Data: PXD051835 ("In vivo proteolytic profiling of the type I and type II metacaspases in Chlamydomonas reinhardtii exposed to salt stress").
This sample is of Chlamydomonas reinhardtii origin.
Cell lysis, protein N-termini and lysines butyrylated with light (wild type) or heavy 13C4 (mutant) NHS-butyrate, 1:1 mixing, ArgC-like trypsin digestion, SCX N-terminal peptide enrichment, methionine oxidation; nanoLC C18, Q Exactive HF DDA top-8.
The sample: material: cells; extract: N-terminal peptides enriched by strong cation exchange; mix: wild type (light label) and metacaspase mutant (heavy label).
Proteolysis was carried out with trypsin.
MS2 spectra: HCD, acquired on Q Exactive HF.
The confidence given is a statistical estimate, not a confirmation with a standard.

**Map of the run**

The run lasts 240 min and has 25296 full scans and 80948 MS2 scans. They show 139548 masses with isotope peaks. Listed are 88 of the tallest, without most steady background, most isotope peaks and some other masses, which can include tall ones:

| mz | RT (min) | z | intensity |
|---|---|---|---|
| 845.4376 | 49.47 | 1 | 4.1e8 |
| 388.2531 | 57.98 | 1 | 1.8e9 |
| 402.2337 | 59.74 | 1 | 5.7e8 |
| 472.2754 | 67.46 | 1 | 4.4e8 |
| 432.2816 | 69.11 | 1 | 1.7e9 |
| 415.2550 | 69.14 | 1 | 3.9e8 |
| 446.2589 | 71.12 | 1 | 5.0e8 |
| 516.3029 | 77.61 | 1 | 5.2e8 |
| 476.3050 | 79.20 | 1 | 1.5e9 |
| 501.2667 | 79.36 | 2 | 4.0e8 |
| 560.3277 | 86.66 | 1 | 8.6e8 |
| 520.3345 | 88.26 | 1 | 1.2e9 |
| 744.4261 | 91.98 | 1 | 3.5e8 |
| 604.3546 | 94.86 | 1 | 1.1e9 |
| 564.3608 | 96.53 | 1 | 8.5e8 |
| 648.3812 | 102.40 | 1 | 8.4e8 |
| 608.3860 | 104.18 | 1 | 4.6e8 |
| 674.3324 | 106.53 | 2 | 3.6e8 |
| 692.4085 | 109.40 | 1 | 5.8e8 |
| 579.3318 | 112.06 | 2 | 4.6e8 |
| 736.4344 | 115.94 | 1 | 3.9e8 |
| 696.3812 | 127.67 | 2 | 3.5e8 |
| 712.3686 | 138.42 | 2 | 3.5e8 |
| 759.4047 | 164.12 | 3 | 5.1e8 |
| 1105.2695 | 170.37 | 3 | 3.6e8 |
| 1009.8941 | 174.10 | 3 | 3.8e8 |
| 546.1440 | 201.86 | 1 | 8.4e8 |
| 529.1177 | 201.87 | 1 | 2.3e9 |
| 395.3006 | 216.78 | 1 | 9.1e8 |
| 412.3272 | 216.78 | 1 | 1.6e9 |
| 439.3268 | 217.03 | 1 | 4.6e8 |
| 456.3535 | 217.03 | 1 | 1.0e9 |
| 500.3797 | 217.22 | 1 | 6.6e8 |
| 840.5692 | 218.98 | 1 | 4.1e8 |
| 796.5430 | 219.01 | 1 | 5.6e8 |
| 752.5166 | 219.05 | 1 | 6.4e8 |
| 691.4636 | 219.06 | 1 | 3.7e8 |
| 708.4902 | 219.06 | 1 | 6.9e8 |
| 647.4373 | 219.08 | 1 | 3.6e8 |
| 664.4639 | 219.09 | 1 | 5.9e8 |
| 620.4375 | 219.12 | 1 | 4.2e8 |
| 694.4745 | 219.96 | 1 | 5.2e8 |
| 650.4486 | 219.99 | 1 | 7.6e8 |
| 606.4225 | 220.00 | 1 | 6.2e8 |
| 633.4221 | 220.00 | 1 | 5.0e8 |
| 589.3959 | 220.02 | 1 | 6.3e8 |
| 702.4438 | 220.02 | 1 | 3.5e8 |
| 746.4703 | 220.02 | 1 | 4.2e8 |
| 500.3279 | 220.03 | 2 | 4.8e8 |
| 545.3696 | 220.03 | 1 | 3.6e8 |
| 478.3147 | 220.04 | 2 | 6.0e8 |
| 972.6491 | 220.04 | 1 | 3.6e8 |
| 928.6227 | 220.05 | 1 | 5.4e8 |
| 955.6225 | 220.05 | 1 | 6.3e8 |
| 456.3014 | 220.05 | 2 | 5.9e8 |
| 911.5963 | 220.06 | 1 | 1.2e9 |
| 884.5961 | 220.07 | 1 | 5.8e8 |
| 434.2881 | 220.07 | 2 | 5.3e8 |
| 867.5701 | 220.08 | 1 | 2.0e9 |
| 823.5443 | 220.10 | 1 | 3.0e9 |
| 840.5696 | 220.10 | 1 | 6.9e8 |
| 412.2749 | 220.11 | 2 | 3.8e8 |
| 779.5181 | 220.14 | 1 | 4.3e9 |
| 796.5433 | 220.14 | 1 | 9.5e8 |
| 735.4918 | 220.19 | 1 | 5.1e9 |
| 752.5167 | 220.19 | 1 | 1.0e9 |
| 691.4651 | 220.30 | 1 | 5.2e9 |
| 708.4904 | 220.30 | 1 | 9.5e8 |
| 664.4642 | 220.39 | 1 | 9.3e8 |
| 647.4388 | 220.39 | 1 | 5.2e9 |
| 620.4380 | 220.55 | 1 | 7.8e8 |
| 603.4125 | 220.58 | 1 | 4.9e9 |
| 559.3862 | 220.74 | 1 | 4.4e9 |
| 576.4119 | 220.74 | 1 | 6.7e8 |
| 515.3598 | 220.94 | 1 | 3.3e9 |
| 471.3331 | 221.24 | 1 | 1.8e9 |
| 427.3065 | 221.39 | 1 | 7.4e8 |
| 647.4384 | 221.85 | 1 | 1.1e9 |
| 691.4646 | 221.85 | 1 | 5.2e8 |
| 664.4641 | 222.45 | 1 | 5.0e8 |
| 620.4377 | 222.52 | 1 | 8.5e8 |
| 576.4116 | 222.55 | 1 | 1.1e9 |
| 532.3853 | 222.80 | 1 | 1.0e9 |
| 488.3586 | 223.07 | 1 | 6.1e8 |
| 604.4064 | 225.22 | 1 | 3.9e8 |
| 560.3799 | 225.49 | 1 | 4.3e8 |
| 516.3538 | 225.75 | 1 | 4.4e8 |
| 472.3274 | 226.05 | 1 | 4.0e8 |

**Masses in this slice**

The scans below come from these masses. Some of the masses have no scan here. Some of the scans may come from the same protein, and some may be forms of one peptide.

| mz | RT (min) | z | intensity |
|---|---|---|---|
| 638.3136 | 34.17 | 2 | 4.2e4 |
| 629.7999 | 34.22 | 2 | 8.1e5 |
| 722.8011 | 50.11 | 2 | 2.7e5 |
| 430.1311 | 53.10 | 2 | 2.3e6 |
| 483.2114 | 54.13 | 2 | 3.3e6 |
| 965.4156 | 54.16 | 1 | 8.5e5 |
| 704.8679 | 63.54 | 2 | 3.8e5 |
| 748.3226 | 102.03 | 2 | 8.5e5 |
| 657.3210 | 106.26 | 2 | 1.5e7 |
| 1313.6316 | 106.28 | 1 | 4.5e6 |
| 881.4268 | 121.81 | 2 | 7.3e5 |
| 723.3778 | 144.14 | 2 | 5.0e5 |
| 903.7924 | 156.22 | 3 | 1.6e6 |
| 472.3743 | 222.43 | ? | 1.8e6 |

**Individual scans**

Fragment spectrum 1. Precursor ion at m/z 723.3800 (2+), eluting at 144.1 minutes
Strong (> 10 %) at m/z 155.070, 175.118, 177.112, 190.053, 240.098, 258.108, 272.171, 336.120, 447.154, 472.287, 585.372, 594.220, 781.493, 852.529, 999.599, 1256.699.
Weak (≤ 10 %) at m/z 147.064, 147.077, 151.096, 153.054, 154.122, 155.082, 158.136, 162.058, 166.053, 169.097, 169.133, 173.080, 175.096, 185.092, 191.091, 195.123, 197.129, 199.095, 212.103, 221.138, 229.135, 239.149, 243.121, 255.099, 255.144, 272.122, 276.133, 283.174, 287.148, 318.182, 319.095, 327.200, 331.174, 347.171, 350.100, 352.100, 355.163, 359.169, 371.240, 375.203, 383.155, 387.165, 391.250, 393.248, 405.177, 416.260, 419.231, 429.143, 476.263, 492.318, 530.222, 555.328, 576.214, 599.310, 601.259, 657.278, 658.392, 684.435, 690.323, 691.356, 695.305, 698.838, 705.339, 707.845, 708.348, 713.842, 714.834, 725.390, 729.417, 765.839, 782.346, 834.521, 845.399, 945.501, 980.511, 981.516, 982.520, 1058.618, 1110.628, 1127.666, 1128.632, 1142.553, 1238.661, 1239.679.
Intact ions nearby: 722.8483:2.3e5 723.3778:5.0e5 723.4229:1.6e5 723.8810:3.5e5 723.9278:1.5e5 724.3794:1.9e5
Fragment assignments: 175.12 = y1 +R; 272.17 = y2 +P; 371.24 = y3 +V; 472.29 = y4 +T; 585.37 = y5 +L; 684.44 = y6 +V; 781.49 = y7 +P; 391.25 = y7 2+; 852.53 = y8 +A; 999.60 = y9 +F; 1127.67 = y10 +Q; 1256.70 = y11 +E; 190.05 = b1 +[Acetyl]-M[Oxidation]; 319.10 = b2 +E; 447.15 = b3 +Q; 594.22 = b4 +F; 255.14 = y2-NH3; 834.52 = y8-H2O; 1110.63 = y10-NH3; 555.33 = y10-H2O 2+; 1239.68 = y11-NH3; 255.10 = b2-CH4SO; 383.16 = b3-CH4SO; 429.14 = b3-H2O; 530.22 = b4-CH4SO; 576.21 = b4-H2O; 601.26 = b5-CH4SO; 162.06 = a1; 169.10 = internal-AP; 169.13 = internal-PV-CO; 197.13 = internal-PV; 240.10 = internal-EQ-H2O; 258.11 = internal-EQ; 276.13 = internal-QF; 347.17 = internal-QFA; 387.17 = internal-EQF-H2O; 405.18 = internal-EQF
Best match: [Acetyl]-M[Oxidation]EQFAPVLTVPR
Assignment confidence: confident
Other contenders: none in contention
Protein: Uncharacterized protein (CHLRE_13g571400v5, A0A2K3CZN8)

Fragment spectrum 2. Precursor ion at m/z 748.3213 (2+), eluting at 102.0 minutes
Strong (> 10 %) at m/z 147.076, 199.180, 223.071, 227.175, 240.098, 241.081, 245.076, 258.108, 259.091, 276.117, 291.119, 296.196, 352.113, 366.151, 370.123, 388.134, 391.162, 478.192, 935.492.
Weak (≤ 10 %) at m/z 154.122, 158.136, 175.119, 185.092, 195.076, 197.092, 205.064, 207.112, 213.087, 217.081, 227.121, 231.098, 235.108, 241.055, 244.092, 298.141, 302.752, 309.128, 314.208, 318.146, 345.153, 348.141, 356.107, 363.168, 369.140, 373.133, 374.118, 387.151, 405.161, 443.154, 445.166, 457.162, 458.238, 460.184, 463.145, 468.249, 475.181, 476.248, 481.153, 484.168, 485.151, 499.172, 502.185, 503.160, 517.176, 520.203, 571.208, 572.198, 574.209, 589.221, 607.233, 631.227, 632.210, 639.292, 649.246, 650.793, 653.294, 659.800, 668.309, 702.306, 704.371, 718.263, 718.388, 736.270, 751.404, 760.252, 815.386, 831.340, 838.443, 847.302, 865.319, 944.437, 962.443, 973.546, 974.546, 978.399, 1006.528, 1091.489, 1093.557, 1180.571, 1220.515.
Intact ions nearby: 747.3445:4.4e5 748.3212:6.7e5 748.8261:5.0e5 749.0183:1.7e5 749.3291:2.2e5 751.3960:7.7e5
Fragment assignments: 147.08 = y1 +Q; 276.12 = y2 +E; 405.16 = y3 +E; 227.18 = b2 +IL; 314.21 = b3 +S; 962.44 = b9; 1091.49 = b10 +E; 258.11 = y2-H2O; 259.09 = y2-NH3; 387.15 = y3-H2O; 388.13 = y3-NH3; 517.18 = y4-NH3; 296.20 = b3-H2O; 815.39 = b8-H2O; 944.44 = b9-H2O; 199.18 = a2; 244.09 = internal-GAD; 356.11 = internal-DEE-H2O; 363.17 = internal-SFGA; 373.13 = internal-GADE; 374.12 = internal-DEE; 391.16 = internal-FGAD; 503.16 = internal-DEEE
Best match: ILSFGADEEEEEQ
Assignment confidence: confident
Other contenders: none in contention
Protein: Uncharacterized protein (CHLRE_02g096601v5, A0A2K3E1Z8)

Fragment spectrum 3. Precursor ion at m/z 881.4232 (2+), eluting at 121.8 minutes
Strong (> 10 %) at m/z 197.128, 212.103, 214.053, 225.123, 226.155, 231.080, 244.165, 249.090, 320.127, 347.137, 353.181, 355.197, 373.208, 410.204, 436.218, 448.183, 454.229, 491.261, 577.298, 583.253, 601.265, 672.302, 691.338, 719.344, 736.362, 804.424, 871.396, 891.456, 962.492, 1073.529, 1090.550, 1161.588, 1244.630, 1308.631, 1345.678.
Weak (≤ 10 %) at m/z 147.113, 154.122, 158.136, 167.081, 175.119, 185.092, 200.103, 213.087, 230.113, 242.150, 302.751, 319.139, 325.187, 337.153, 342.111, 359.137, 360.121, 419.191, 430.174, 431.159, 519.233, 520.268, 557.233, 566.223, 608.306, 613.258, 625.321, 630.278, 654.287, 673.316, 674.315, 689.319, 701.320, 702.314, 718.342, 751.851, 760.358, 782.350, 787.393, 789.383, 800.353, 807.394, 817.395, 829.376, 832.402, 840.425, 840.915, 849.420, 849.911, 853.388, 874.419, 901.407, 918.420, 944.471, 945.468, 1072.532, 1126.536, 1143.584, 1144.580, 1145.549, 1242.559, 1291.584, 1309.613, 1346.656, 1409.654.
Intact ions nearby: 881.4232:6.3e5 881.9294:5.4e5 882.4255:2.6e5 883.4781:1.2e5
Fragment assignments: 147.11 = y1 +K; 244.17 = y2 +P; 373.21 = y3 +E; 577.30 = y5 +GF; 691.34 = y6 +N; 804.42 = y7 +L; 891.46 = y8 +S; 962.49 = y9 +A; 1090.55 = y10 +Q; 1161.59 = y11 +A; 1308.63 = y12 +M[Oxidation]; 225.12 = b2 +[Gln->pyro-Glu]-QI; 353.18 = b3 +Q; 454.23 = b4 +T; 601.27 = b5 +M[Oxidation]; 672.30 = b6 +A; 800.35 = b7 +Q; 871.40 = b8 +A; 226.16 = y2-H2O; 355.20 = y3-H2O; 674.32 = y6-NH3; 787.39 = y7-NH3; 945.47 = y9-NH3; 1072.53 = y10-H2O; 1073.53 = y10-NH3; 1143.58 = y11-H2O; 1244.63 = y12-CH4SO; 1345.68 = y13-CH4SO; 760.36 = y14-H2O 2+; 817.40 = y15-NH3 2+; 436.22 = b4-H2O; 583.25 = b5-H2O; 608.31 = b6-CH4SO; 654.29 = b6-H2O; 736.36 = b7-CH4SO; 782.35 = b7-H2O; 807.39 = b8-CH4SO; 853.39 = b8-H2O; 197.13 = a2; 325.19 = a3; 200.10 = internal-AQ; 212.10 = internal-QT-H2O; 230.11 = internal-QT; 231.08 = internal-TM[Oxidation]-H2O; 242.15 = internal-IQ; 249.09 = internal-TM[Oxidation]; 319.14 = internal-NGF; 320.13 = internal-TM[Oxidation]A; 347.14 = internal-M[Oxidation]AQ; 448.18 = internal-QTM[Oxidation]A
Best match: [Gln->pyro-Glu]-QIQTM[Oxidation]AQASLNGFEPK
Assignment confidence: confident
Other contenders: none in contention
Protein: Low-CO2 inducible protein LCIB (LciB, Q75NZ2)

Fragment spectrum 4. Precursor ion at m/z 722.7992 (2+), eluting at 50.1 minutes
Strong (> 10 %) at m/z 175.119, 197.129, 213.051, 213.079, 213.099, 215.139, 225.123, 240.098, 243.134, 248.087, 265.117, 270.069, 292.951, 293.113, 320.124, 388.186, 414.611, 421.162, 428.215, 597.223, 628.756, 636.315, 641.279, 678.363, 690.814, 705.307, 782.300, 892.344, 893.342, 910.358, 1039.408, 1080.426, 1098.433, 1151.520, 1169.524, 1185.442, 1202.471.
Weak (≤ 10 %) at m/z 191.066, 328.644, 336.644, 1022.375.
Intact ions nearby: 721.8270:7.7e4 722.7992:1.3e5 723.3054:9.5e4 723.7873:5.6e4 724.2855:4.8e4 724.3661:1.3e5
Fragment assignments: 213.05 = y2 +GD[Cation:Na]; 270.07 = y3 +G; 597.22 = y7; 782.30 = y9 +GQ; 910.36 = y10 +Q; 1039.41 = y11 +E; 1202.47 = y12 +Y; 243.13 = b2 +EI; 892.34 = y10-H2O; 893.34 = y10-NH3; 1022.38 = y11-NH3; 1185.44 = y12-NH3; 225.12 = b2-H2O; 388.19 = b3-H2O; 215.14 = a2; 265.12 = internal-YE-CO; 293.11 = internal-YE
Best match: EIYEQGQGGNVGGD, carrying a sodium ion in place of a proton (+21.982 Da) at an undetermined site
Assignment confidence: fairly confident
Other contenders: none in contention
Protein: Uncharacterized protein (CHLRE_07g341100v5, A0A2K3DKP4)

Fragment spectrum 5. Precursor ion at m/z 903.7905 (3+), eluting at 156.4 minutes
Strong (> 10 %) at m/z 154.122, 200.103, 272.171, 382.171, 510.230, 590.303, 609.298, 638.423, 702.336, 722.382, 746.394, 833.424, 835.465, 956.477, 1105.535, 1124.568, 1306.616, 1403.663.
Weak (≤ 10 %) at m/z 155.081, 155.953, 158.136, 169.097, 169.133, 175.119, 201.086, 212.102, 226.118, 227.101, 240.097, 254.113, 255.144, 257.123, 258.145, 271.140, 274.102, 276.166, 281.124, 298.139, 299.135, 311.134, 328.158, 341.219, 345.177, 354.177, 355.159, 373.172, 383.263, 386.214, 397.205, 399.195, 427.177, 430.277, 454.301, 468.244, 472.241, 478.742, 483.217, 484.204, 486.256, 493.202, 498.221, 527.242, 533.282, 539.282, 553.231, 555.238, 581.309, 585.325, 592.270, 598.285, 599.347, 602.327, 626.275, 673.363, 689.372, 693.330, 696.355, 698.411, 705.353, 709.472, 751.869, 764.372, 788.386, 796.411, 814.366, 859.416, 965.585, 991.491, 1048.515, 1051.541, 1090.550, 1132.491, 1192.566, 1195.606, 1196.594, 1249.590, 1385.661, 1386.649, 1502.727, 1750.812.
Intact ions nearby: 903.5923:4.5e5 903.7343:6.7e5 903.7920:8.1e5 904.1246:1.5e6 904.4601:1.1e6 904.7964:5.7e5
Fragment assignments: 175.12 = y1 +R; 272.17 = y2 +P; 386.21 = y3 +N; 533.28 = y4 +F; 590.30 = y5 +G; 689.37 = y6 +V; 746.39 = y7 +G; 833.42 = y8 +S; 991.49 = y10 +SA; 1048.52 = y11 +G; 1105.54 = y12 +G; 1192.57 = y13 +S; 1249.59 = y14 +G; 1306.62 = y15 +G; 1403.66 = y16 +P; 702.34 = y16 2+; 1502.73 = y17 +V; 751.87 = y17 2+; 254.11 = b3 +[Gln->pyro-Glu]-QAA; 382.17 = b4 +Q; 510.23 = b5 +Q; 609.30 = b6 +V; 722.38 = b7 +L; 835.47 = b8 +I; 1051.54 = b10 +DT; 255.14 = y2-NH3; 1385.66 = y16-H2O; 1386.65 = y16-NH3; 693.33 = y16-H2O 2+; 493.20 = b5-NH3; 592.27 = b6-NH3; 705.35 = b7-NH3; 1090.55 = b11-H2O; 155.08 = a2; 226.12 = a3; 354.18 = a4; 200.10 = internal-AQ; 212.10 = internal-NP; 257.12 = internal-QQ; 258.15 = internal-TGV; 271.14 = internal-AAQ; 274.10 = internal-DTG; 299.14 = internal-PGGS; 328.16 = internal-AQQ; 341.22 = internal-QVL; 373.17 = internal-DTGV; 399.20 = internal-AAQQ; 454.30 = internal-QVLI
Best match: [Gln->pyro-Glu]-QAAQQVLIDTGVVPGGSGGSASGVGFNPR
Assignment confidence: confident
Other contenders: none in contention
Protein: NEDD8-activating enzyme E1 regulatory subunit (CHLRE_01g002350v5, A0A2K3E4R9)

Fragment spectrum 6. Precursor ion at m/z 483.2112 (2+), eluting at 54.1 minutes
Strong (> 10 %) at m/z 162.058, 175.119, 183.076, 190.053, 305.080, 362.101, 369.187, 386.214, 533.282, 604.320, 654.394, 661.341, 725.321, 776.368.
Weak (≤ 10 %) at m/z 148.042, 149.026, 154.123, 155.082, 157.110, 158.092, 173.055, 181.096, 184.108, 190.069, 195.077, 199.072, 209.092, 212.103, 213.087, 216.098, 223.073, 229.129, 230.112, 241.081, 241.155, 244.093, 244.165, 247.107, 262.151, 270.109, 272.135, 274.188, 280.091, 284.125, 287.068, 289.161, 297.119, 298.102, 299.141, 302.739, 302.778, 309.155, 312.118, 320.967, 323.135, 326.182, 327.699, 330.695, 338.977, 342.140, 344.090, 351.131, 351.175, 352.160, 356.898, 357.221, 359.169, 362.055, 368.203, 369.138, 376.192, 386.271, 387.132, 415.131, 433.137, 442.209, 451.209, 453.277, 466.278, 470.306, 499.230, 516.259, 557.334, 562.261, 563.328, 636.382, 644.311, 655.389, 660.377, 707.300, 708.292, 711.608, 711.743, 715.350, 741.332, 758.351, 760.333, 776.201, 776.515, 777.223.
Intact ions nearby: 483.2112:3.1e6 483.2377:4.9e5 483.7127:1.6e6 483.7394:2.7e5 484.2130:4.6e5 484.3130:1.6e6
Fragment assignments: 175.12 = y1 +R; 289.16 = y2 +N; 386.21 = y3 +P; 533.28 = y4 +F; 604.32 = y5 +A; 661.34 = y6 +G; 776.37 = y7 +D; 190.05 = b1 +[Acetyl]-M[Oxidation]; 305.08 = b2 +D; 362.10 = b3 +G; 433.14 = b4 +A; 157.11 = y1-H2O; 158.09 = y1-NH3; 272.14 = y2-NH3; 368.20 = y3-H2O; 369.19 = y3-NH3; 516.26 = y4-NH3; 644.31 = y6-NH3; 758.35 = y7-H2O; 241.08 = b2-CH4SO; 287.07 = b2-H2O; 298.10 = b3-CH4SO; 344.09 = b3-H2O; 369.14 = b4-CH4SO; 415.13 = b4-H2O; 162.06 = a1; 451.21 = precursor-CH4SO 2+; 173.06 = internal-DG; 184.11 = internal-PN-CO; 212.10 = internal-PN; 244.09 = internal-DGA; 359.17 = internal-FPN
Best match: [Acetyl]-M[Oxidation]DGAFPNR
Assignment confidence: confident
Other contenders: none in contention
Protein: Uncharacterized protein (CHLRE_04g231124v5, A8JIB8)

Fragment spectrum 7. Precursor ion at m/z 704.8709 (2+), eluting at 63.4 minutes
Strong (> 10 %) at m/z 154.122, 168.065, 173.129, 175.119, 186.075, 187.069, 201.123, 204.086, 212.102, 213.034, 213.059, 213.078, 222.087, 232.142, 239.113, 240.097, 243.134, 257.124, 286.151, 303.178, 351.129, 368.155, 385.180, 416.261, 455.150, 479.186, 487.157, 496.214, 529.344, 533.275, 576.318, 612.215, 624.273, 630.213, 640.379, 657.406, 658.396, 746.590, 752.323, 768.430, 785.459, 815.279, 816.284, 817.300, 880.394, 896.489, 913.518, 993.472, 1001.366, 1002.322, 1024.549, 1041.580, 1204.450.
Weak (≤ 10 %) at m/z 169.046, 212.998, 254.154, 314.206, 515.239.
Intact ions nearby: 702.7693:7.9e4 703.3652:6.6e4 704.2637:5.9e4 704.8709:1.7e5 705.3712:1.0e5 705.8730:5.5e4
Fragment assignments: 175.12 = y1 +R; 529.34 = y4 +QLL; 657.41 = y5 +Q; 785.46 = y6 +Q; 913.52 = y7 +Q; 1041.58 = y8 +Q; 240.10 = b2 +[Gln->pyro-Glu]-QQ; 368.16 = b3 +Q; 496.21 = b4 +Q; 624.27 = b5 +Q; 752.32 = b6 +Q; 880.39 = b7 +Q; 640.38 = y5-NH3; 768.43 = y6-NH3; 896.49 = y7-NH3; 1024.55 = y8-NH3; 222.09 = b2-H2O; 351.13 = b3-NH3; 479.19 = b4-NH3; 212.10 = a2; 257.12 = internal-QQ; 385.18 = internal-QQQ
Best match: [Gln->pyro-Glu]-QQQQQQQQLLR
Assignment confidence: confident
Other contenders: none in contention
Protein: Guanylate cyclase domain-containing protein (CHLRE_14g629840v5, A0A2K3CYL6)

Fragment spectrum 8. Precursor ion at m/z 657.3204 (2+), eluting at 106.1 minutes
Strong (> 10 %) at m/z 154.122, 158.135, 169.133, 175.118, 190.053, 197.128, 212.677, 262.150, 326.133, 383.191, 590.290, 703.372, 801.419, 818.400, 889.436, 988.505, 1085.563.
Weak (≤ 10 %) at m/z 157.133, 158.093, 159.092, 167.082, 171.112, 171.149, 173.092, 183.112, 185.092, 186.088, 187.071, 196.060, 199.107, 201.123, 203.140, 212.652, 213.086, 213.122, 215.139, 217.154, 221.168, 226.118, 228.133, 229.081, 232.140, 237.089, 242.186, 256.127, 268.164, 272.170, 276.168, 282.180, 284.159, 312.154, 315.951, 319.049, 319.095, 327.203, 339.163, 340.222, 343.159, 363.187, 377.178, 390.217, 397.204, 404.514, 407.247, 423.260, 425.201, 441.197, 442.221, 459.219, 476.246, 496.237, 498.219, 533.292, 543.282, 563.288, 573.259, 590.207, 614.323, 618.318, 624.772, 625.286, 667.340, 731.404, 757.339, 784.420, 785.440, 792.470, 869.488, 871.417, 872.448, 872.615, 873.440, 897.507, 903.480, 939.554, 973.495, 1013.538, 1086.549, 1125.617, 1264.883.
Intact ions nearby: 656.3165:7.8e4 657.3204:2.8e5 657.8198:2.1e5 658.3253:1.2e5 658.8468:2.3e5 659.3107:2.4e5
Fragment assignments: 175.12 = y1 +R; 262.15 = y2 +S; 377.18 = y3 +D; 476.25 = y4 +V; 590.29 = y5 +N; 703.37 = y6 +I; 818.40 = y7 +D; 889.44 = y8 +A; 988.51 = y9 +V; 1085.56 = y10 +P; 543.28 = y10 2+; 229.08 = b2 +[Acetyl]-AD; 326.13 = b3 +P; 425.20 = b4 +V; 496.24 = b5 +A; 158.09 = y1-NH3; 459.22 = y4-NH3; 573.26 = y5-NH3; 871.42 = y8-H2O; 397.20 = a4; 169.13 = internal-PV-CO; 171.11 = internal-VA; 185.09 = internal-DP-CO; 187.07 = internal-AD; 197.13 = internal-PV; 213.09 = internal-DP; 228.13 = internal-IN; 268.16 = internal-PVA; 312.15 = internal-DPV; 327.20 = internal-INV; 343.16 = internal-DIN; 383.19 = internal-DPVA
Best match: [Acetyl]-ADPVADINVDSR
Assignment confidence: confident
Other contenders: none in contention
Protein: Uncharacterized protein (CHLRE_09g407750v5, A8J7T8)

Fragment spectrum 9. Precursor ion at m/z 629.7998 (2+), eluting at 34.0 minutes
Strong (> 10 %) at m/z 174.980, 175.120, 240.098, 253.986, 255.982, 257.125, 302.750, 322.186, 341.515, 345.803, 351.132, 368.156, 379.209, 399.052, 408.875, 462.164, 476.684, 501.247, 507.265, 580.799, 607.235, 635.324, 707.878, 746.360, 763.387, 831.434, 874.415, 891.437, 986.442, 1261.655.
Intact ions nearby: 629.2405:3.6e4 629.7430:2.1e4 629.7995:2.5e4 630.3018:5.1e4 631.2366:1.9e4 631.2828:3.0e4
Fragment assignments: 175.12 = y1 +R; 322.19 = y2 +F; 379.21 = y3 +G; 507.27 = y4 +Q; 635.32 = y5 +Q; 763.39 = y6 +Q; 891.44 = y7 +Q; 240.10 = b2 +[Gln->pyro-Glu]-QQ; 368.16 = b3 +Q; 746.36 = y6-NH3; 874.42 = y7-NH3; 351.13 = b3-NH3; 607.24 = b5-NH3; 257.13 = internal-QQ
Best match: [Gln->pyro-Glu]-QQQQQQQGFR
Assignment confidence: confident
Other contenders: none in contention
Protein: Guanylate cyclase domain-containing protein (CHLRE_12g533500v5, A0A2K3D4Z9)

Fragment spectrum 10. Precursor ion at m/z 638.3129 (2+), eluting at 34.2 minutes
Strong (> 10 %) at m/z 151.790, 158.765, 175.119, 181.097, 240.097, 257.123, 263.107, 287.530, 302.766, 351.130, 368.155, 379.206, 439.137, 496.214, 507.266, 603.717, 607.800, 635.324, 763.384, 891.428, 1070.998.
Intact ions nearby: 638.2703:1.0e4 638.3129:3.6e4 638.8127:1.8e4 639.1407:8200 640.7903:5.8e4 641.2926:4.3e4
Against scan 9, this peptide measures about 17.03 Da heavier. The peaks in common include that scan's y1, y3, y4, y5 and y6. Shifted by that mass: that scan's b2 to 257.12.
Fragment assignments: 175.12 = y1 +R; 379.21 = y3 +GF; 507.27 = y4 +Q; 635.32 = y5 +Q; 763.38 = y6 +Q; 257.12 = b2 +QQ; 240.10 = b2-NH3; 368.16 = b3-NH3; 496.21 = b4-NH3
Best match: QQQQQQQGFR
Assignment confidence: confident
Other contenders: none in contention
Protein: Guanylate cyclase domain-containing protein (CHLRE_12g533500v5, A0A2K3D4Z9)

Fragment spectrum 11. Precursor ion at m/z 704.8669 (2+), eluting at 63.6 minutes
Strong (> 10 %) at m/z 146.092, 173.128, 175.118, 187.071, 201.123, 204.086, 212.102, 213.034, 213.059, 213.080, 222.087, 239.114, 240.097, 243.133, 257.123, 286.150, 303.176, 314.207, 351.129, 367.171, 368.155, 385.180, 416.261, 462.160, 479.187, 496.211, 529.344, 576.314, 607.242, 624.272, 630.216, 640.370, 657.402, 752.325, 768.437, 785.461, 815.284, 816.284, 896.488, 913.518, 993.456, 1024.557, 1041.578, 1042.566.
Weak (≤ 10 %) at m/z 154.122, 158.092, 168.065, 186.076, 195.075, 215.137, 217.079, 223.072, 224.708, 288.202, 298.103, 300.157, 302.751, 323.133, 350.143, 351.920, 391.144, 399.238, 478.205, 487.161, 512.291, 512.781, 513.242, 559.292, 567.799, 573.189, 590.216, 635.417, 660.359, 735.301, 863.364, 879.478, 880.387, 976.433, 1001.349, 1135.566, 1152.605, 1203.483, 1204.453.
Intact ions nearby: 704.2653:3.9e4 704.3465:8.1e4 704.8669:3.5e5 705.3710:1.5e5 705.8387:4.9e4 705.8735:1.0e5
Same precursor as scan 7 and at about the same time. Recurring here: that scan's b6, b7, y1, y4, y5, y6, y7 and y8.
Fragment assignments: 175.12 = y1 +R; 288.20 = y2 +L; 529.34 = y4 +QL; 657.40 = y5 +Q; 785.46 = y6 +Q; 913.52 = y7 +Q; 1041.58 = y8 +Q; 240.10 = b2 +[Gln->pyro-Glu]-QQ; 368.16 = b3 +Q; 496.21 = b4 +Q; 624.27 = b5 +Q; 752.33 = b6 +Q; 880.39 = b7 +Q; 158.09 = y1-NH3; 640.37 = y5-NH3; 768.44 = y6-NH3; 896.49 = y7-NH3; 1024.56 = y8-NH3; 512.78 = y8-NH3 2+; 1152.61 = y9-NH3; 222.09 = b2-H2O; 223.07 = b2-NH3; 350.14 = b3-H2O; 351.13 = b3-NH3; 478.21 = b4-H2O; 479.19 = b4-NH3; 607.24 = b5-NH3; 735.30 = b6-NH3; 863.36 = b7-NH3; 212.10 = a2; 257.12 = internal-QQ; 385.18 = internal-QQQ; 513.24 = internal-QQQQ
Best match: [Gln->pyro-Glu]-QQQQQQQQLLR
Assignment confidence: fairly confident
Other contenders: none in contention
Protein: Guanylate cyclase domain-containing protein (CHLRE_14g629840v5, A0A2K3CYL6)

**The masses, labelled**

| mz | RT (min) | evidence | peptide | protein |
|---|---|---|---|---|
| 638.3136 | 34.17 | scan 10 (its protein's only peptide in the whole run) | QQQQQQQGFR | Guanylate cyclase domain-containing protein (A0A2K3D4Z9) (rests on one peptide) |
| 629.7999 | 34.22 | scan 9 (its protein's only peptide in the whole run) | [Gln->pyro-Glu]-QQQQQQQGFR | Guanylate cyclase domain-containing protein (A0A2K3D4Z9) (rests on one peptide) |
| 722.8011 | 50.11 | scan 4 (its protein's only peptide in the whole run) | EIYEQGQGGNVGGD with a sodium ion in place of a proton (+21.982 Da) (unlocalised) | Uncharacterized protein (A0A2K3DKP4) (rests on one peptide) |
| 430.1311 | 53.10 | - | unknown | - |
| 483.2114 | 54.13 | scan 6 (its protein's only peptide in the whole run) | [Acetyl]-M[Oxidation]DGAFPNR | Uncharacterized protein (A8JIB8) (rests on one peptide) |
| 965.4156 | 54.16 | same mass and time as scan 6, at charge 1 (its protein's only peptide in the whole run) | [Acetyl]-M[Oxidation]DGAFPNR | Uncharacterized protein (A8JIB8) (rests on one peptide) |
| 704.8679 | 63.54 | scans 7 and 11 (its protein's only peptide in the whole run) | [Gln->pyro-Glu]-QQQQQQQQLLR | Guanylate cyclase domain-containing protein (A0A2K3CYL6) (rests on one peptide) |
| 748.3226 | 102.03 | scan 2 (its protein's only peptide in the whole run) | ILSFGADEEEEEQ | Uncharacterized protein (A0A2K3E1Z8) (rests on one peptide) |
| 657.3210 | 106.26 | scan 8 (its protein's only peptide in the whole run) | [Acetyl]-ADPVADINVDSR | Uncharacterized protein (A8J7T8) (rests on one peptide) |
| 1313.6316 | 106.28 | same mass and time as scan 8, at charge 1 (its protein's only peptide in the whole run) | [Acetyl]-ADPVADINVDSR | Uncharacterized protein (A8J7T8) (rests on one peptide) |
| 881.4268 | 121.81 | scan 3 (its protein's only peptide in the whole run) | [Gln->pyro-Glu]-QIQTM[Oxidation]AQASLNGFEPK | LciB (rests on one peptide) |
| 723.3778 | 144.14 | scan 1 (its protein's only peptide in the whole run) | [Acetyl]-M[Oxidation]EQFAPVLTVPR | Uncharacterized protein (A0A2K3CZN8) (rests on one peptide) |
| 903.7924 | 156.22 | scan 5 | [Gln->pyro-Glu]-QAAQQVLIDTGVVPGGSGGSASGVGFNPR | NEDD8-activating enzyme E1 regulatory subunit (A0A2K3E4R9) |
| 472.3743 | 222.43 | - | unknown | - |